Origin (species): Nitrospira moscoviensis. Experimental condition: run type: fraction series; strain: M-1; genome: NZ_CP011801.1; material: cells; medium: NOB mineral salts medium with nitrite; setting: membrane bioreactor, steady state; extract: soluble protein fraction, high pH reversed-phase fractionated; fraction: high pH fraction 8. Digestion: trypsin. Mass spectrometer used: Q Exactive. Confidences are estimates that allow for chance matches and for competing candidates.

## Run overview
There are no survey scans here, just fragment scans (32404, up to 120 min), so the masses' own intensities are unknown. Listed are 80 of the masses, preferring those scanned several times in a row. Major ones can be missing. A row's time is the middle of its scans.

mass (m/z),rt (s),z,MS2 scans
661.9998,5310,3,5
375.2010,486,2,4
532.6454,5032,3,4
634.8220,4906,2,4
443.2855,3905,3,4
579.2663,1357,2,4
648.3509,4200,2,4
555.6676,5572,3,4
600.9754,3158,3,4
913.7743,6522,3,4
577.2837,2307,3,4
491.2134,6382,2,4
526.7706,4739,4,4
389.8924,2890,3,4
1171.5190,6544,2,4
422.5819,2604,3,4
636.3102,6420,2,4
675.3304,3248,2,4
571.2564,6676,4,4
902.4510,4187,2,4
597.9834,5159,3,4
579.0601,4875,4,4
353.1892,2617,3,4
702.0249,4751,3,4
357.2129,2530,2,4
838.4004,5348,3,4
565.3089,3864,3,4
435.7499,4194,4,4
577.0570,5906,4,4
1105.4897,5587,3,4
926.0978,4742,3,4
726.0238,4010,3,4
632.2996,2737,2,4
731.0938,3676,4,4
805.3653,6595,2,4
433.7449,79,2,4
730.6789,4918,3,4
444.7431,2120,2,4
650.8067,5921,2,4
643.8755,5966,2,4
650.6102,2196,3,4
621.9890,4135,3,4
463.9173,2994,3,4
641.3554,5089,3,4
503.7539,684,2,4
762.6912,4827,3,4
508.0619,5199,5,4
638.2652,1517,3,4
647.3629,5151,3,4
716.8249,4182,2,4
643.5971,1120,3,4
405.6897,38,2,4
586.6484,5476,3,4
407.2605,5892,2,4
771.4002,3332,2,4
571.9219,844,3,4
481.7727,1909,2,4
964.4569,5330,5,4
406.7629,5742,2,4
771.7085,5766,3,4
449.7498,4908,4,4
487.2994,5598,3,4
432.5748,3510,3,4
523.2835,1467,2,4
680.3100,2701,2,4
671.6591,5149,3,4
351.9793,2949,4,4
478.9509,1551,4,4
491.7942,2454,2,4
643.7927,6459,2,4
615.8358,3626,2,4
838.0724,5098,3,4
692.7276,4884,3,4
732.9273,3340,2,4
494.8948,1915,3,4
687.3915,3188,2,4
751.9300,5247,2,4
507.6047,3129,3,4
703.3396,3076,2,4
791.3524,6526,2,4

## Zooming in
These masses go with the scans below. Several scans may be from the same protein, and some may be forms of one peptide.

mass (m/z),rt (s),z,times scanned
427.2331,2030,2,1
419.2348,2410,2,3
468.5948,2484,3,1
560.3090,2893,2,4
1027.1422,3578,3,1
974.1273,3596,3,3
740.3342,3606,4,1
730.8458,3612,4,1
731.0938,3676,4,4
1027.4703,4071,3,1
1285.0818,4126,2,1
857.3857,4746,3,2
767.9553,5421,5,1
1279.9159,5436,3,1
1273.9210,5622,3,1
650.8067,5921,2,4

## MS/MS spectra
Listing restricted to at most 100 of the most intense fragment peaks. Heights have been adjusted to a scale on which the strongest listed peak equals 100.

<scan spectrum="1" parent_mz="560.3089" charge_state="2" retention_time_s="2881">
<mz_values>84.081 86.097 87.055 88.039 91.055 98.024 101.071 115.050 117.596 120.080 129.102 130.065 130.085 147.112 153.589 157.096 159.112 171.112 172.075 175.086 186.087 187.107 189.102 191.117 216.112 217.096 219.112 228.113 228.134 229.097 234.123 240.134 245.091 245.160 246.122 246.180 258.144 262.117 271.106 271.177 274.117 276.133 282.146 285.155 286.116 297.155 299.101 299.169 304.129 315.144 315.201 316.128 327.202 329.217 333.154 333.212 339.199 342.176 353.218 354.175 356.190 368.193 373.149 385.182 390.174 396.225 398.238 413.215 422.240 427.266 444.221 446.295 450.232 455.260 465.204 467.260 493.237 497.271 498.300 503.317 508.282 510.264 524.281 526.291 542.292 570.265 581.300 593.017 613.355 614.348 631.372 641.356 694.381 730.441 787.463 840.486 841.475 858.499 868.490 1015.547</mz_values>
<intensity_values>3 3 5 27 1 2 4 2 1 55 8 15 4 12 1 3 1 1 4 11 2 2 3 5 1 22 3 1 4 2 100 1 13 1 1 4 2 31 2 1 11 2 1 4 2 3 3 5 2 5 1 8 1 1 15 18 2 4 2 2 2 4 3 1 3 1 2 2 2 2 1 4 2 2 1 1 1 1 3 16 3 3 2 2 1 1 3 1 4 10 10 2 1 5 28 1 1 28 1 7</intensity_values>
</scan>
Marked peaks: 147.112 (y1+ +K), 246.180 (y2+ +V), 333.212 (y3+ +S), 446.295 (y4+ +L), 503.317 (y5+ +G), 631.372 (y6+ +Q), 730.441 (y7+ +V), 787.463 (y8+ +G), 858.499 (y9+ +A), 262.117 (b2+ +NF), 333.154 (b3+ +A), 390.174 (b4+ +G), 129.102 (y1-H2O+), 130.085 (y1-NH3+), 315.201 (y3-H2O+), 614.348 (y6-NH3+), 840.486 (y9-H2O+), 841.475 (y9-NH3+), 245.091 (b2-NH3+), 315.144 (b3-H2O+), 316.128 (b3-NH3+), 373.149 (b4-NH3+), 87.055 (a1+), 234.123 (a2+), 157.096 (internal GV), 159.112 (internal SV-CO), 171.112 (internal GL), 186.087 (internal QG), 187.107 (internal SV), 191.117 (internal FA-CO), 219.112 (internal FA), 228.134 (internal VQ), 240.134 (internal GLS-H2O), 258.144 (internal GLS), 276.133 (internal FAG), 285.155 (internal GVQ), 299.169 (internal QGL), 342.176 (internal GVQG), 356.190 (internal AGVQ), 398.238 (internal VQGL), 84.081 (immonium K-NH3), 86.097 (immonium L/I), 101.071 (immonium Q), 120.080 (immonium F)
Peptide: NFAGVQGLSVK (confidence 99%)
Source protein: Alginate export domain-containing protein (NITMOv2_4425, A0A0K2GIM6)

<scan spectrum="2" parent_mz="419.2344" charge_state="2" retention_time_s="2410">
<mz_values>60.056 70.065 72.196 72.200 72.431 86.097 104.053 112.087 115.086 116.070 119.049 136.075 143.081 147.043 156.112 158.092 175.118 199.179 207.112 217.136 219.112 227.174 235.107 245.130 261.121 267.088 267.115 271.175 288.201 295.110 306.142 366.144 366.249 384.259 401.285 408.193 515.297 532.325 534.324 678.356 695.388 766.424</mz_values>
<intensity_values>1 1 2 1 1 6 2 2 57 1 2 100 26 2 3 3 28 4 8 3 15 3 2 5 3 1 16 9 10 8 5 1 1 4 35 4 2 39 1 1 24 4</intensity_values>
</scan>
Marked peaks: 175.118 (y1+ +R), 288.201 (y2+ +I), 401.285 (y3+ +L), 532.325 (y4+ +M), 695.388 (y5+ +Y), 766.424 (y6+ +A), 143.081 (b2+ +AA), 306.142 (b3+ +Y), 158.092 (y1-NH3+), 271.175 (y2-NH3+), 384.259 (y3-NH3+), 515.297 (y4-NH3+), 678.356 (y5-NH3+), 115.086 (a2+), 199.179 (internal LI-CO), 207.112 (internal AY-CO), 217.136 (internal ML-CO), 227.174 (internal LI), 235.107 (internal AY), 245.130 (internal ML), 267.115 (internal YM-CO), 295.110 (internal YM), 366.144 (internal AYM), 408.193 (internal YML), 86.097 (immonium L/I), 104.053 (immonium M), 112.087 (immonium R-NH3), 136.075 (immonium Y)
Peptide: AAYMLIR (confidence 99%)
Source protein: Alginate export domain-containing protein (NITMOv2_4425, A0A0K2GIM6)

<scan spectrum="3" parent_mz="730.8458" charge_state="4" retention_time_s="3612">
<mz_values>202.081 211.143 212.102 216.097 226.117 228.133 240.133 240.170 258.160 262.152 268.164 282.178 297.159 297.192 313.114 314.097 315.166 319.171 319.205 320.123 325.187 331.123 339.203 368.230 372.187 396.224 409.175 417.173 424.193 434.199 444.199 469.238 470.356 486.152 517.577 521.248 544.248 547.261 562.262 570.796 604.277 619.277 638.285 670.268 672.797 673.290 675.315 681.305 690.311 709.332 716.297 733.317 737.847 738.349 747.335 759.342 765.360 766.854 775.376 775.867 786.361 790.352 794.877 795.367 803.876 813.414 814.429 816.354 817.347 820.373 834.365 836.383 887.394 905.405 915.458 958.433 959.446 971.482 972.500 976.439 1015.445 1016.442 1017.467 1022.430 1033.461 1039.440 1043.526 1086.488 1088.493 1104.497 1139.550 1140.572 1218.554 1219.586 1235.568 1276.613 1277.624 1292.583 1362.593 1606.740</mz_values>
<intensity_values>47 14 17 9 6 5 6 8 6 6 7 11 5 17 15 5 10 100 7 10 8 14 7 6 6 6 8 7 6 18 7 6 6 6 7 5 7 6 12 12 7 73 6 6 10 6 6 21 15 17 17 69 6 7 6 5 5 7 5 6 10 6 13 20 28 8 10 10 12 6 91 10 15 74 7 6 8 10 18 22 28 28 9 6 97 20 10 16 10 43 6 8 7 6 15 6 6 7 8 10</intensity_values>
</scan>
Marked peaks: 262.152 (y2+ +SR), 319.171 (y3+ +G), 434.199 (y4+ +D), 619.277 (y6+ +GQ), 733.317 (y7+ +N), 834.365 (y8+ +T), 905.405 (y9+ +A), 976.439 (y10+ +A), 1033.461 (y11+ +G), 1104.497 (y12+ +A), 202.081 (b2+ +NS), 331.123 (b3+ +E), 1039.440 (b10+), 1235.568 (b12+ +PV), 1292.583 (b13+ +G), 690.311 (b14++ +S), 1606.740 (b17+ +LGG), 803.876 (b17++), 417.173 (y4-NH3+), 544.248 (y5-H2O+), 716.297 (y7-NH3+), 816.354 (y8-H2O+), 817.347 (y8-NH3+), 409.175 (y8-NH3++), 887.394 (y9-H2O+), 444.199 (y9-H2O++), 958.433 (y10-H2O+), 1015.445 (y11-H2O+), 1016.442 (y11-NH3+), 1086.488 (y12-H2O+), 313.114 (b3-H2O+), 314.097 (b3-NH3+), 670.268 (b7-NH3+), 638.285 (b13-NH3++), 1362.593 (b14-NH3+), 681.305 (b14-H2O++), 737.847 (b15-H2O++), 766.854 (b16-NH3++), 795.367 (b17-NH3++), 211.143 (internal PI), 212.102 (internal GGP), 216.097 (internal TN), 228.133 (internal LGG), 268.164 (internal GPI), 282.178 (internal PIA), 315.166 (internal GSLG), 325.187 (internal LGGP), 339.203 (internal GPIA), 424.193 (internal AQHS), 738.349 (b15-H2O++ M+1)
Peptide: NSEGDLAQHSPVGSLGGPIAGAATNGQDGSR (confidence 99%)
Source protein: Alginate export domain-containing protein (NITMOv2_4425, A0A0K2GIM6)

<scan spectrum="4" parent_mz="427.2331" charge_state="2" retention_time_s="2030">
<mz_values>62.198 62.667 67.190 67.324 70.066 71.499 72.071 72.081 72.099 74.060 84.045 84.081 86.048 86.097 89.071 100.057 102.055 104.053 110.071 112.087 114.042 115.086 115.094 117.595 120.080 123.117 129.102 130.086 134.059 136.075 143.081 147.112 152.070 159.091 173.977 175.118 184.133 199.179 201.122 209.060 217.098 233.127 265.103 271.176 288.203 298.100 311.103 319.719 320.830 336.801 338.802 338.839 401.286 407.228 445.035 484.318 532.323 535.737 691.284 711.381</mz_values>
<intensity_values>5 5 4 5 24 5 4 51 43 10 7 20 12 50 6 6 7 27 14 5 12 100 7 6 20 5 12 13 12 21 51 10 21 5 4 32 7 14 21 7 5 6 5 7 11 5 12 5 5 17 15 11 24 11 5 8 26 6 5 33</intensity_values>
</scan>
Against scan 2, the neutral mass is about 16.00 Da heavier. The peaks in common include that scan's b2+, y1+, y2+ and y3+. Moved by the same mass: that scan's y5+ to 711.381.
Marked peaks: 175.118 (y1+ +R), 288.203 (y2+ +I), 401.286 (y3+ +L), 711.381 (y5+ +YM(ox)), 143.081 (b2+ +AA), 271.176 (y2-NH3+), 115.086 (a2+), 86.097 (immonium L/I), 104.053 (immonium M), 112.087 (immonium R-NH3), 136.075 (immonium Y)
Peptide: AAYM(ox)LIR (confidence 98%)
Source protein: Alginate export domain-containing protein (NITMOv2_4425, A0A0K2GIM6)

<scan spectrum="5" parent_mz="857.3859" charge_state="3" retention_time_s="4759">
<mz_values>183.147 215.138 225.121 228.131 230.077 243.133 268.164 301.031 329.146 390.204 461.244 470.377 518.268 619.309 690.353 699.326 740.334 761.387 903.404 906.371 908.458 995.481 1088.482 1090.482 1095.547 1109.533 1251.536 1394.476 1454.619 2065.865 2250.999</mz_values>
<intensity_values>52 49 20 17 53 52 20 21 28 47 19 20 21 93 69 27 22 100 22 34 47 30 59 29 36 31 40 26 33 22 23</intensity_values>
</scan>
Marked peaks: 390.204 (y3+ +TNR), 461.244 (y4+ +A), 619.309 (y6+ +GT), 690.353 (y7+ +A), 761.387 (y8+ +A), 908.458 (y9+ +F), 995.481 (y10+ +S), 1109.533 (y11+ +N), 699.326 (y14++ +GAC(cam)), 1454.619 (y15+ +G), 230.077 (b2+ +N(deam)N), 329.146 (b3+ +V), 906.371 (b9+), 1251.536 (y12-H2O+), 268.164 (internal PIG)
Peptide: N(deam)NVC(cam)FGGGVPIGGAC(cam)NSFAAGTATNR (confidence 55%) / NN(deam)VC(cam)FGGGVPIGGAC(cam)NSFAAGTATNR (confidence 40%)
The peaks do not settle the modification site.
Source protein: Alginate export domain-containing protein (NITMOv2_4425, A0A0K2GIM6)

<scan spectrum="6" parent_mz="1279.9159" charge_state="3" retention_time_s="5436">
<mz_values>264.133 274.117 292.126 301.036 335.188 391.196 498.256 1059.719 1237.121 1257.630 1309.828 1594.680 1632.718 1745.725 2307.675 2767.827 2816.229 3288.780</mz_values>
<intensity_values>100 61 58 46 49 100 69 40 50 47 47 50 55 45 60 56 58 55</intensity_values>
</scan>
Marked peaks: 335.188 (y3+ +STK), 498.256 (y4+ +Y), 292.126 (b2+ +QY), 391.196 (b3+ +V), 274.117 (b2-H2O+), 264.133 (a2+)
Peptide: QYVIFGN(deam)HSLFGHFDWANTGYSHDGVM(ox)LQYSTK at M+1 (confidence 25%) / QYVIFGNHSLFGHFDWAN(deam)TGYSHDGVM(ox)LQYSTK at M+1 (confidence 20%) / QYVIFGNHSLFGHFDWANTGYSHDGVM(ox)LQYSTK at M+2 (confidence 5%) / QYVIFGNHSLFGHFDWANTGYSHDGVM(ox)LQ(deam)YSTK at M+1 (confidence 5%) / something unlisted (confidence 45%)
The 1 Da shift has two readings: isotope or deamidation.
Source protein: Alginate export domain-containing protein (NITMOv2_4425, A0A0K2GIM6), if the peptide is right

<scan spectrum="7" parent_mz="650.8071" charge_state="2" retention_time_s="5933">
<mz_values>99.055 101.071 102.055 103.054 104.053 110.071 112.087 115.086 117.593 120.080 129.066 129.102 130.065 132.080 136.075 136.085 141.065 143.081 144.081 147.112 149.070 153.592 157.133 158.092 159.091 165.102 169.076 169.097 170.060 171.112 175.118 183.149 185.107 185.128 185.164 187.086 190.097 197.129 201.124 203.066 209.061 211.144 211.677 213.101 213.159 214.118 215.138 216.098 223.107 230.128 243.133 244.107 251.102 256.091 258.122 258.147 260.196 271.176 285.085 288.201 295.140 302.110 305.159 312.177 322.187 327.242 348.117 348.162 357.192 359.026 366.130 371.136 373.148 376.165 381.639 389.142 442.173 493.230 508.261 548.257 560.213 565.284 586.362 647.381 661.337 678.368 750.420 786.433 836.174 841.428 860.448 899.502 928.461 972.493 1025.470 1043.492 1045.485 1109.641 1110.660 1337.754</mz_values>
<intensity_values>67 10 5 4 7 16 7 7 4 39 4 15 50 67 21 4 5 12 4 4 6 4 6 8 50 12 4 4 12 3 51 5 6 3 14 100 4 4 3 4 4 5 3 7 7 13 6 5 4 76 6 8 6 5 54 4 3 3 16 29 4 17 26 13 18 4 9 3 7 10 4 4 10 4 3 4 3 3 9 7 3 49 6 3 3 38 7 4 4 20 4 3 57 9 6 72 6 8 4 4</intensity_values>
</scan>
Marked peaks: 175.118 (y1+ +R), 322.187 (y2+ +F), 508.261 (y3+ +W), 565.284 (y4+ +G), 678.368 (y5+ +L), 841.428 (y6+ +Y), 928.461 (y7+ +S), 1043.492 (y8+ +D), 258.122 (b2+ +AW), 373.148 (b3+ +D), 158.092 (y1-NH3+), 305.159 (y2-NH3+), 548.257 (y4-NH3+), 661.337 (y5-NH3+), 1025.470 (y8-H2O+), 442.173 (b4-H2O+), 230.128 (a2+), 171.112 (internal LG), 203.066 (internal DS), 223.107 (internal SY-CO), 244.107 (internal GW), 251.102 (internal SY), 302.110 (internal WD), 348.117 (internal DSY-H2O), 357.192 (internal LGW), 366.130 (internal DSY), 389.142 (internal WDS), 112.087 (immonium R-NH3), 120.080 (immonium F), 136.075 (immonium Y), 159.091 (immonium W)
Peptide: AWDSYLGWFR (confidence 99%)
Source protein: Alginate export domain-containing protein (NITMOv2_4425, A0A0K2GIM6)

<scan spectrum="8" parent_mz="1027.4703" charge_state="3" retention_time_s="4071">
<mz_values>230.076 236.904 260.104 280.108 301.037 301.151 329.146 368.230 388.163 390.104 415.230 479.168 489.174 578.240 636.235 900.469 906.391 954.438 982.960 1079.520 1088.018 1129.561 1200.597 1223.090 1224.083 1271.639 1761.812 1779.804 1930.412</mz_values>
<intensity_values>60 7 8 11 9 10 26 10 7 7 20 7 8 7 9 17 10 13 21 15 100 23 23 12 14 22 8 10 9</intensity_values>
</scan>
Marked peaks: 415.230 (y4+), 900.469 (y8+), 1129.561 (y11+ +GTA), 1200.597 (y12+ +A), 1271.639 (y13+ +A), 1779.804 (y17+), 954.438 (y19++ +GA), 982.960 (y20++ +G), 1088.018 (y22++ +PI), 1223.090 (y26++), 230.076 (b2+ +N(deam)N), 329.146 (b3+ +V), 489.174 (b4+ +C(cam)), 636.235 (b5+ +F), 906.391 (b9+), 1761.812 (y17-H2O+), 1079.520 (y22-NH3++), 301.151 (a3+), 260.104 (internal VC(cam))
Peptide: N(deam)NVC(cam)FGGGVPIGGAC(cam)NSFAAGTATNRNPGNK (confidence 65%) / NN(deam)VC(cam)FGGGVPIGGAC(cam)NSFAAGTATNRNPGNK (confidence 20%)
The peaks do not settle the modification site.
Source protein: Alginate export domain-containing protein (NITMOv2_4425, A0A0K2GIM6)

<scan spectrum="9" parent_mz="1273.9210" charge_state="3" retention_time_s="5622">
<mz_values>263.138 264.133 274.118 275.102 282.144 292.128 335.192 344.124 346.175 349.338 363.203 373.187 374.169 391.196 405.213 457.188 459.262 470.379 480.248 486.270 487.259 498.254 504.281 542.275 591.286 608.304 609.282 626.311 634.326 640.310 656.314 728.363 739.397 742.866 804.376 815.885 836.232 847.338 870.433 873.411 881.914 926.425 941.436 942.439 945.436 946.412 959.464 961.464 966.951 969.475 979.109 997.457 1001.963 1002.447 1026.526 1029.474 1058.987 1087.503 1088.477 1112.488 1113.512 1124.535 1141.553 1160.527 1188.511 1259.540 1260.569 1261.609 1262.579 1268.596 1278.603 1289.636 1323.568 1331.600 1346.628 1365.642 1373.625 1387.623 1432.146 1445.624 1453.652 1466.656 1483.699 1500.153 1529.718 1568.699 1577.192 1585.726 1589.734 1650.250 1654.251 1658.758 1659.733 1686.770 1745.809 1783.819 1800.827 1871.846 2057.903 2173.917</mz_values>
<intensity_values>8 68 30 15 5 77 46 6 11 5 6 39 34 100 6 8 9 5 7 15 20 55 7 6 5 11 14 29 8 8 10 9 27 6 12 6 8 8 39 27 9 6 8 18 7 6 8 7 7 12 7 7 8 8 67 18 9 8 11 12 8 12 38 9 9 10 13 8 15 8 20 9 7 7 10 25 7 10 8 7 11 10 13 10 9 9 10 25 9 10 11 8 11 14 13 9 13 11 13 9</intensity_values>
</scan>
Marked peaks: 335.192 (y3+ +STK), 498.254 (y4+ +Y), 626.311 (y5+ +Q), 739.397 (y6+ +L), 870.433 (y7+ +M), 1026.526 (y9+ +GV), 1141.553 (y10+ +D), 1278.603 (y11+ +H), 1365.642 (y12+ +S), 1585.726 (y14+ +GY), 1686.770 (y15+ +T), 1800.827 (y16+ +N), 1871.846 (y17+ +A), 2057.903 (y18+ +W), 1029.474 (y18++), 1160.527 (y20++ +FD), 1387.623 (y24++), 1658.758 (y29++), 292.128 (b2+ +QY), 391.196 (b3+ +V), 504.281 (b4+ +I), 959.464 (b8+), 480.248 (b8++), 881.914 (b15++), 608.304 (y5-H2O+), 609.282 (y5-NH3+), 1124.535 (y10-NH3+), 1261.609 (y11-NH3+), 1568.699 (y14-NH3+), 1783.819 (y16-NH3+), 1650.250 (y29-NH3++), 274.118 (b2-H2O+), 275.102 (b2-NH3+), 373.187 (b3-H2O+), 374.169 (b3-NH3+), 486.270 (b4-H2O+), 487.259 (b4-NH3+), 634.326 (b5-NH3+), 942.439 (b8-NH3+), 1289.636 (b11-NH3+), 1346.628 (b12-NH3+), 1483.699 (b13-NH3+), 815.885 (b14-NH3++), 1745.809 (b15-NH3+), 873.411 (b15-NH3++), 1001.963 (b17-NH3++), 1058.987 (b18-NH3++), 1262.579 (b22-H2O++), 1331.600 (b23-NH3++), 1466.656 (b26-H2O++), 264.133 (a2+), 363.203 (a3+), 263.138 (internal YV), 405.213 (internal LQY)
Peptide: QYVIFGNHSLFGHFDWANTGYSHDGVMLQYSTK (confidence 99%)
Source protein: Alginate export domain-containing protein (NITMOv2_4425, A0A0K2GIM6)

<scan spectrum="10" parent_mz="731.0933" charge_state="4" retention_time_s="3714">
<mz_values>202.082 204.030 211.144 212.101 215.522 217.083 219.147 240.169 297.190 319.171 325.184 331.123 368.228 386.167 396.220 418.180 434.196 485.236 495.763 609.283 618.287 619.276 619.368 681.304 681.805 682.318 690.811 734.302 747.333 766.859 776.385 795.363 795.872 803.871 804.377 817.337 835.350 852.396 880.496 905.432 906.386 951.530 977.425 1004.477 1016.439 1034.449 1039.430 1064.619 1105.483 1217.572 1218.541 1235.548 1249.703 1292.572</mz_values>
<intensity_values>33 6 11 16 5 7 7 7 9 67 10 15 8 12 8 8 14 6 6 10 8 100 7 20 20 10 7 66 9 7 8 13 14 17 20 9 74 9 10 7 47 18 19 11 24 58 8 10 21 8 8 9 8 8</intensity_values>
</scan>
Relative to scan 3, the neutral mass is about 0.99 Da heavier. Recurring here: scan 3's b3+, b10+, b12+, b13+, b17++, y3+, y4+ and y6+. Moved by the same mass: that scan's y7+ to 734.302, y8+ to 835.350, y9+ to 906.386, y10+ to 977.425, y11+ to 1034.449.
Marked peaks: 319.171 (y3+ +GSR), 434.196 (y4+ +D), 619.276 (y6+ +GQ), 734.302 (y7+ +N(deam)), 835.350 (y8+ +T), 418.180 (y8++), 906.386 (y9+ +A), 977.425 (y10+ +A), 1034.449 (y11+ +G), 1105.483 (y12+ +A), 202.082 (b2+ +NS), 331.123 (b3+ +E), 1039.430 (b10+), 1235.548 (b12+ +PV), 618.287 (b12++), 1292.572 (b13+ +G), 803.871 (b17++), 852.396 (b18++ +P), 817.337 (y8-H2O+), 1016.439 (y11-H2O+), 1218.541 (b12-NH3+), 609.283 (b12-H2O++), 681.304 (b14-H2O++), 795.363 (b17-NH3++), 211.144 (internal PI), 212.101 (internal GGP), 217.083 (internal SE), 325.184 (internal LGGP), 681.805 (b14-H2O++ M+1), 795.872 (b17-NH3++ M+1), 804.377 (b17++ M+1)
Peptide: NSEGDLAQHSPVGSLGGPIAGAATN(deam)GQDGSR (confidence 99%)
Source protein: Alginate export domain-containing protein (NITMOv2_4425, A0A0K2GIM6)

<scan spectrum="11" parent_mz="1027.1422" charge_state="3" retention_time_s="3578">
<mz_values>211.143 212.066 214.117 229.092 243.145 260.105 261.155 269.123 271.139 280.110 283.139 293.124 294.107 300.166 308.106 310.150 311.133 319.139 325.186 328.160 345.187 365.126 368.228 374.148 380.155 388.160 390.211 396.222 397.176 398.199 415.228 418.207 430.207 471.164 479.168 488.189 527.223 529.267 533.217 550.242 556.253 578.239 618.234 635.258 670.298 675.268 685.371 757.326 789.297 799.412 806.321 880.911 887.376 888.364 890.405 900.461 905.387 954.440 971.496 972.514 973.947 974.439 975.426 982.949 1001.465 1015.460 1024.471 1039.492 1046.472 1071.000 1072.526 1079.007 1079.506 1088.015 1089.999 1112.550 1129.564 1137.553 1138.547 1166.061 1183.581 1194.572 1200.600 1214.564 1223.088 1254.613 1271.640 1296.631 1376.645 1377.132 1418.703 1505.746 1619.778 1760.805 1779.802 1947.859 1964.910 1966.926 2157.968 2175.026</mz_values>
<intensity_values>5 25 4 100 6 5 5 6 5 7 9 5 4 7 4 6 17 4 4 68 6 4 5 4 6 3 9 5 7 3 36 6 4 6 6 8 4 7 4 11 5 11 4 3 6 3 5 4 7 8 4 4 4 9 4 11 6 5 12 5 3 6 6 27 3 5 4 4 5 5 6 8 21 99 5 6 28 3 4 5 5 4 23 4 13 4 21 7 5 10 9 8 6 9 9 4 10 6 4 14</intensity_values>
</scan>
Marked peaks: 261.155 (y2+ +NK), 415.228 (y4+ +PG), 529.267 (y5+ +N), 685.371 (y6+ +R), 799.412 (y7+ +N), 900.461 (y8+ +T), 971.496 (y9+ +A), 1129.564 (y11+ +GT), 1200.600 (y12+ +A), 1271.640 (y13+ +A), 1418.703 (y14+ +F), 1505.746 (y15+ +S), 1619.778 (y16+ +N), 1779.802 (y17+ +C(cam)), 890.405 (y17++), 954.440 (y19++ +GA), 982.949 (y20++ +G), 1039.492 (y21++ +I), 2175.026 (y22+ +P), 1088.015 (y22++), 1137.553 (y23++ +V), 1166.061 (y24++ +G), 1194.572 (y25++ +G), 1223.088 (y26++ +G), 229.092 (b2+ +NN), 328.160 (b3+ +V), 488.189 (b4+ +C(cam)), 635.258 (b5+ +F), 806.321 (b8+ +GGG), 905.387 (b9+ +V), 243.145 (y2-H2O+), 398.199 (y4-NH3+), 1183.581 (y12-NH3+), 1254.613 (y13-NH3+), 1947.859 (y20-NH3+), 973.947 (y20-H2O++), 974.439 (y20-NH3++), 1079.007 (y22-H2O++), 1079.506 (y22-NH3++), 1214.564 (y26-NH3++), 212.066 (b2-NH3+), 310.150 (b3-H2O+), 311.133 (b3-NH3+), 471.164 (b4-NH3+), 618.234 (b5-NH3+), 789.297 (b8-NH3+), 887.376 (b9-H2O+), 888.364 (b9-NH3+), 300.166 (a3+), 211.143 (internal PI), 214.117 (internal NV), 260.105 (internal VC(cam)), 269.123 (internal NPG), 271.139 (internal GGGV), 280.110 (internal C(cam)F-CO), 308.106 (internal C(cam)F), 319.139 (internal FGGG), 325.186 (internal PIGG), 365.126 (internal C(cam)FG), 374.148 (internal NVC(cam)), 396.222 (internal PIGGA), 556.253 (internal PIGGAC(cam))
Peptide: NNVC(cam)FGGGVPIGGAC(cam)NSFAAGTATNRNPGNK (confidence 99%)
Source protein: Alginate export domain-containing protein (NITMOv2_4425, A0A0K2GIM6)

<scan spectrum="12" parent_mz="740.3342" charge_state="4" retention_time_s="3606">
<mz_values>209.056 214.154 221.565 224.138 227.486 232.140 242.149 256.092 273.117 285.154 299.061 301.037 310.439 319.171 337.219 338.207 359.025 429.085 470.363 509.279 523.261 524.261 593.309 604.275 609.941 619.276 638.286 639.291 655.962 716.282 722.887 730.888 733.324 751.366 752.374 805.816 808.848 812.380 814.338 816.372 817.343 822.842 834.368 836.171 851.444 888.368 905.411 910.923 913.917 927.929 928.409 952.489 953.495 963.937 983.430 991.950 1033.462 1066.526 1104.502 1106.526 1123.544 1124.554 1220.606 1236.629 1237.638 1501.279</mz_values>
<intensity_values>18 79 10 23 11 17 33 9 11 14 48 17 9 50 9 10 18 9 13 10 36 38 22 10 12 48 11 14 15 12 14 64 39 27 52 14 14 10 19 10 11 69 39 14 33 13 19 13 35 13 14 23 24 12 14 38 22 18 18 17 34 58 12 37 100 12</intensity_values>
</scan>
Marked peaks: 319.171 (y3+ +GSR), 619.276 (y6+ +GQD), 733.324 (y7+ +N), 834.368 (y8+ +T), 905.411 (y9+ +A), 1033.462 (y11+ +GA), 1104.502 (y12+ +A), 822.842 (b17++), 927.929 (b19++ +PI), 991.950 (b21++ +AG), 273.117 (y5-NH3++), 716.282 (y7-NH3+), 816.372 (y8-H2O+), 817.343 (y8-NH3+), 888.368 (y9-NH3+), 814.338 (b17-NH3++), 983.430 (b21-NH3++), 242.149 (internal IAG)
Peptide: NSEGDLAQHSPVGSLGGPIAGAATNGQDGSR plus a calcium ion in place of two protons (+37.947 Da), site not determined (confidence 40%) / something unlisted (confidence 60%)
Source protein: Alginate export domain-containing protein (NITMOv2_4425, A0A0K2GIM6), if the peptide is right

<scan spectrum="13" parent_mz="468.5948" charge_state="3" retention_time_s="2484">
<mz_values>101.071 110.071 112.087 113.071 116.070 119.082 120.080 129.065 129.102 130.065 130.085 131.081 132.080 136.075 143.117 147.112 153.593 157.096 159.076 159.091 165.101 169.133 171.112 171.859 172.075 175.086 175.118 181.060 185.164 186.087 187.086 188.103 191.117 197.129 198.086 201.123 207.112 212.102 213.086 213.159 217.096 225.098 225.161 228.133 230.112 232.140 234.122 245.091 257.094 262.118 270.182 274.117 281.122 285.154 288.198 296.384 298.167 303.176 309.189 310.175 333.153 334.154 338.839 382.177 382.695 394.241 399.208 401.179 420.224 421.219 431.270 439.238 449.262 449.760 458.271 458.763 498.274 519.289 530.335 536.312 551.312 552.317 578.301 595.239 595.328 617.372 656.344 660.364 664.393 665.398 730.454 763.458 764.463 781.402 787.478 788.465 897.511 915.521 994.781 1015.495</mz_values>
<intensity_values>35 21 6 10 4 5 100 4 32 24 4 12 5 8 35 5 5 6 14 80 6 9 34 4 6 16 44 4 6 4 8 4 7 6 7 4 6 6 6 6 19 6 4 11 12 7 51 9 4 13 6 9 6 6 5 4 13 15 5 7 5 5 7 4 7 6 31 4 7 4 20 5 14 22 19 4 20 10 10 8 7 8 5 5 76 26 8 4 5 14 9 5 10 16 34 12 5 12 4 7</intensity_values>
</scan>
Relative to scan 1, this peptide measures about 284.16 Da heavier. Shared peaks include that scan's b2+ and b3+. Shifted by that mass: that scan's y1+ to 431.270 (y4+ here), y2+ to 530.335 (y5+ here), y3+ to 617.372 (y6+ here), y4+ to 730.454 (y7+ here), y5+ to 787.478 (y8+ here).
Marked peaks: 175.118 (y1+ +R), 232.140 (y2+ +G), 303.176 (y3+ +A), 431.270 (y4+ +K), 530.335 (y5+ +V), 617.372 (y6+ +S), 309.189 (y6++), 730.454 (y7+ +L), 787.478 (y8+ +G), 394.241 (y8++), 915.521 (y9+ +Q), 458.271 (y9++), 536.312 (y11++ +GV), 262.118 (b2+ +NF), 333.153 (b3+ +A), 551.312 (b11++), 897.511 (y9-H2O+), 449.262 (y9-H2O++), 449.760 (y9-NH3++), 245.091 (b2-NH3+), 578.301 (b12-NH3++), 234.122 (a2+), 228.133 (internal AGV), 285.154 (internal GVQ), 101.071 (immonium Q), 112.087 (immonium R-NH3), 120.080 (immonium F)
Peptide: NFAGVQGLSVKAGR (confidence 99%)
Source protein: Alginate export domain-containing protein (NITMOv2_4425, A0A0K2GIM6)
Likely interfering peptide: ASTQSFWPVSHR (3+, m/z 468.23): 159.076 (b2+), 399.208 (y3+), 498.274 (y4+), 595.328 (y5+), 781.402 (y6+)

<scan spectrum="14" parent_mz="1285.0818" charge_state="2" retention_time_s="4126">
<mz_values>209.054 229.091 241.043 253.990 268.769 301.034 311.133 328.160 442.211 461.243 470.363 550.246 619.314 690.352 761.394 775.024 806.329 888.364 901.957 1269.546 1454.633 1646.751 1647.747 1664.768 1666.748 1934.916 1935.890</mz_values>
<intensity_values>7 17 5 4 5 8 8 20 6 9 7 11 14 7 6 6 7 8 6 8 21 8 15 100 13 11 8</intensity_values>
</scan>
Compared with scan 11, the neutral mass is about 510.26 Da lighter. Recurring here: that scan's b2+, b3+ and b8+. Moved by the same mass: that scan's y9+ to 461.243 (y4+ here), y11+ to 619.314 (y6+ here), y12+ to 690.352 (y7+ here), y13+ to 761.394 (y8+ here), y17+ to 1269.546 (y12+ here).
Marked peaks: 461.243 (y4+), 619.314 (y6+ +GT), 690.352 (y7+ +A), 761.394 (y8+ +A), 1269.546 (y12+), 1454.633 (y15+ +GGA), 1664.768 (y17+ +PI), 1934.916 (y21+), 229.091 (b2+ +NN), 328.160 (b3+ +V), 806.329 (b8+), 1646.751 (y17-H2O+), 1647.747 (y17-NH3+), 311.133 (b3-NH3+), 888.364 (b9-NH3+)
Peptide: NNVC(cam)FGGGVPIGGAC(cam)NSFAAGTATNR (confidence 90%)
Source protein: Alginate export domain-containing protein (NITMOv2_4425, A0A0K2GIM6)

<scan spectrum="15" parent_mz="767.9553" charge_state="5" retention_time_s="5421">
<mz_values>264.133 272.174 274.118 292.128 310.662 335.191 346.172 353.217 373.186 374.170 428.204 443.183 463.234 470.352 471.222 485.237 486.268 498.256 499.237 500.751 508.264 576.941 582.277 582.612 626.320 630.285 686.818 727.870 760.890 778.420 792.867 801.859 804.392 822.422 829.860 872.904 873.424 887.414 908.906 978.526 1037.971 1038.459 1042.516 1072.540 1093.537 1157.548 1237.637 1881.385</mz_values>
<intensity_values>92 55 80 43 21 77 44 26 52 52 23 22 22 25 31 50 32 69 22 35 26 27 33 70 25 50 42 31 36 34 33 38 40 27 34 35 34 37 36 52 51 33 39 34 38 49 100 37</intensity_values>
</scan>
Relative to scan 9, this peptide measures about 16.00 Da heavier. The peaks in common include scan 9's b2+, y3+, y4+ and y5+. Moved by the same mass: scan 9's y9+ to 1042.516, y10+ to 1157.548.
Marked peaks: 335.191 (y3+ +STK), 498.256 (y4+ +Y), 626.320 (y5+ +Q), 1042.516 (y9+), 1157.548 (y10+ +D), 908.906 (y16++), 292.128 (b2+ +QY), 822.422 (b7+), 978.526 (y9-CH4SO+), 792.867 (y14-NH3++), 274.118 (b2-H2O+), 373.186 (b3-H2O+), 374.170 (b3-NH3+), 486.268 (b4-H2O+), 804.392 (b7-H2O+), 872.904 (b15-H2O++), 264.133 (a2+)
Peptide: QYVIFGNHSLFGHFDWANTGYSHDGVM(ox)LQYSTK (confidence 90%)
Source protein: Alginate export domain-containing protein (NITMOv2_4425, A0A0K2GIM6)

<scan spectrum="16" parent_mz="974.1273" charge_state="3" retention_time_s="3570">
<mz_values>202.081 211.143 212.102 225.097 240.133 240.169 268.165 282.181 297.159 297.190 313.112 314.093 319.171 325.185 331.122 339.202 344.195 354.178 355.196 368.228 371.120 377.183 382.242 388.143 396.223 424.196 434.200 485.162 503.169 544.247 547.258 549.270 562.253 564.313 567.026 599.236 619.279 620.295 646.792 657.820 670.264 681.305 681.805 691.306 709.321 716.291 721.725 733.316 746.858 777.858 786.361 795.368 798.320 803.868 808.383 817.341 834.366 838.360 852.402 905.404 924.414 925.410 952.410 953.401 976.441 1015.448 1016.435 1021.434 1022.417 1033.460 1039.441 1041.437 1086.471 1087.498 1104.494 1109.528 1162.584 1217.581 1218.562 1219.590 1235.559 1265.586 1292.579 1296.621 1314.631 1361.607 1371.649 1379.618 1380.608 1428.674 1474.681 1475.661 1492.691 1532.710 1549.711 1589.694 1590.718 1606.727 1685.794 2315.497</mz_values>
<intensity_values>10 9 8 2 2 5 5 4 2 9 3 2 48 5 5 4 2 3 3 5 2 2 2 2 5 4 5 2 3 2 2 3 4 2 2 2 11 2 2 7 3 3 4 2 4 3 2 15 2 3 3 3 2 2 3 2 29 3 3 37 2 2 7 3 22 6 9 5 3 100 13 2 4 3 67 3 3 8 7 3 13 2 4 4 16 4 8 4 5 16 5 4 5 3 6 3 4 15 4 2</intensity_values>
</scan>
The same neutral mass as scan 3, at another charge. Recurring here: that scan's y4+, y6+, y7+, y8+, y9+, y10+, y11+ and y12+.
Marked peaks: 319.171 (y3+ +GSR), 434.200 (y4+ +D), 562.253 (y5+ +Q), 619.279 (y6+ +G), 733.316 (y7+ +N), 834.366 (y8+ +T), 905.404 (y9+ +A), 976.441 (y10+ +A), 1033.460 (y11+ +G), 1104.494 (y12+ +A), 1217.581 (y13+ +I), 1314.631 (y14+ +P), 657.820 (y14++), 1371.649 (y15+ +G), 1428.674 (y16+ +G), 1685.794 (y19+ +GSL), 202.081 (b2+ +NS), 331.122 (b3+ +E), 388.143 (b4+ +G), 503.169 (b5+ +D), 952.410 (b9+), 1039.441 (b10+ +S), 1235.559 (b12+ +PV), 1292.579 (b13+ +G), 646.792 (b13++), 1379.618 (b14+ +S), 1492.691 (b15+ +L), 746.858 (b15++), 1549.711 (b16+ +G), 1606.727 (b17+ +G), 803.868 (b17++), 852.402 (b18++ +P), 544.247 (y5-H2O+), 716.291 (y7-NH3+), 817.341 (y8-NH3+), 1015.448 (y11-H2O+), 1016.435 (y11-NH3+), 1086.471 (y12-H2O+), 1296.621 (y14-H2O+), 313.112 (b3-H2O+), 314.093 (b3-NH3+), 371.120 (b4-NH3+), 485.162 (b5-H2O+), 599.236 (b6-NH3+), 670.264 (b7-NH3+), 798.320 (b8-NH3+), 1021.434 (b10-H2O+), 1022.417 (b10-NH3+), 1361.607 (b14-H2O+), 681.305 (b14-H2O++), 681.805 (b14-NH3++), 1474.681 (b15-H2O+), 1475.661 (b15-NH3+), 1532.710 (b16-NH3+), 1589.694 (b17-NH3+), 795.368 (b17-NH3++), 924.414 (a9+), 211.143 (internal PI), 212.102 (internal GGP), 225.097 (internal HS), 268.165 (internal GPI), 282.181 (internal PIA), 325.185 (internal LGGP), 339.202 (internal GPIA), 925.410 (a9+ M+1)
Peptide: NSEGDLAQHSPVGSLGGPIAGAATNGQDGSR (confidence 99%)
Source protein: Alginate export domain-containing protein (NITMOv2_4425, A0A0K2GIM6)

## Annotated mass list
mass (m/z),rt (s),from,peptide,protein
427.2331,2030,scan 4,AAYM(ox)LIR,Alginate export domain-containing protein (A0A0K2GIM6)
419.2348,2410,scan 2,AAYMLIR,Alginate export domain-containing protein (A0A0K2GIM6)
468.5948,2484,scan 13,NFAGVQGLSVKAGR,Alginate export domain-containing protein (A0A0K2GIM6)
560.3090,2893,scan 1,NFAGVQGLSVK,Alginate export domain-containing protein (A0A0K2GIM6)
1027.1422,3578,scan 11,NNVC(cam)FGGGVPIGGAC(cam)NSFAAGTATNRNPGNK,Alginate export domain-containing protein (A0A0K2GIM6)
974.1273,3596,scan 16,NSEGDLAQHSPVGSLGGPIAGAATNGQDGSR,Alginate export domain-containing protein (A0A0K2GIM6)
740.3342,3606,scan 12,"NSEGDLAQHSPVGSLGGPIAGAATNGQDGSR plus a calcium ion in place of two protons (+37.947 Da), site not determined (only a guess)","Alginate export domain-containing protein (A0A0K2GIM6), if the peptide is right"
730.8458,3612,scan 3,NSEGDLAQHSPVGSLGGPIAGAATNGQDGSR,Alginate export domain-containing protein (A0A0K2GIM6)
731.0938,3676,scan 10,NSEGDLAQHSPVGSLGGPIAGAATN(deam)GQDGSR,Alginate export domain-containing protein (A0A0K2GIM6)
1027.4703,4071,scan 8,N(deam)NVC(cam)FGGGVPIGGAC(cam)NSFAAGTATNRNPGNK (site uncertain),Alginate export domain-containing protein (A0A0K2GIM6)
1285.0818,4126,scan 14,NNVC(cam)FGGGVPIGGAC(cam)NSFAAGTATNR,Alginate export domain-containing protein (A0A0K2GIM6)
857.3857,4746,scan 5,N(deam)NVC(cam)FGGGVPIGGAC(cam)NSFAAGTATNR (site uncertain),Alginate export domain-containing protein (A0A0K2GIM6)
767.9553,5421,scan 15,QYVIFGNHSLFGHFDWANTGYSHDGVM(ox)LQYSTK,Alginate export domain-containing protein (A0A0K2GIM6)
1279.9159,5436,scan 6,QYVIFGN(deam)HSLFGHFDWANTGYSHDGVM(ox)LQYSTK at M+1 (only a guess),"Alginate export domain-containing protein (A0A0K2GIM6), if the peptide is right"
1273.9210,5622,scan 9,QYVIFGNHSLFGHFDWANTGYSHDGVMLQYSTK,Alginate export domain-containing protein (A0A0K2GIM6)
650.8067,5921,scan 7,AWDSYLGWFR,Alginate export domain-containing protein (A0A0K2GIM6)

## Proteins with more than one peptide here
- Scans 1, 2, 3, 4, 5, 7, 8, 9, 10, 11, 13, 14, 15 and 16: 8 peptides of Alginate export domain-containing protein (NITMOv2_4425, A0A0K2GIM6). These scans cover residues 91-121 and 199-293 of its 568 residues. Scans 6 and 12 may belong here too.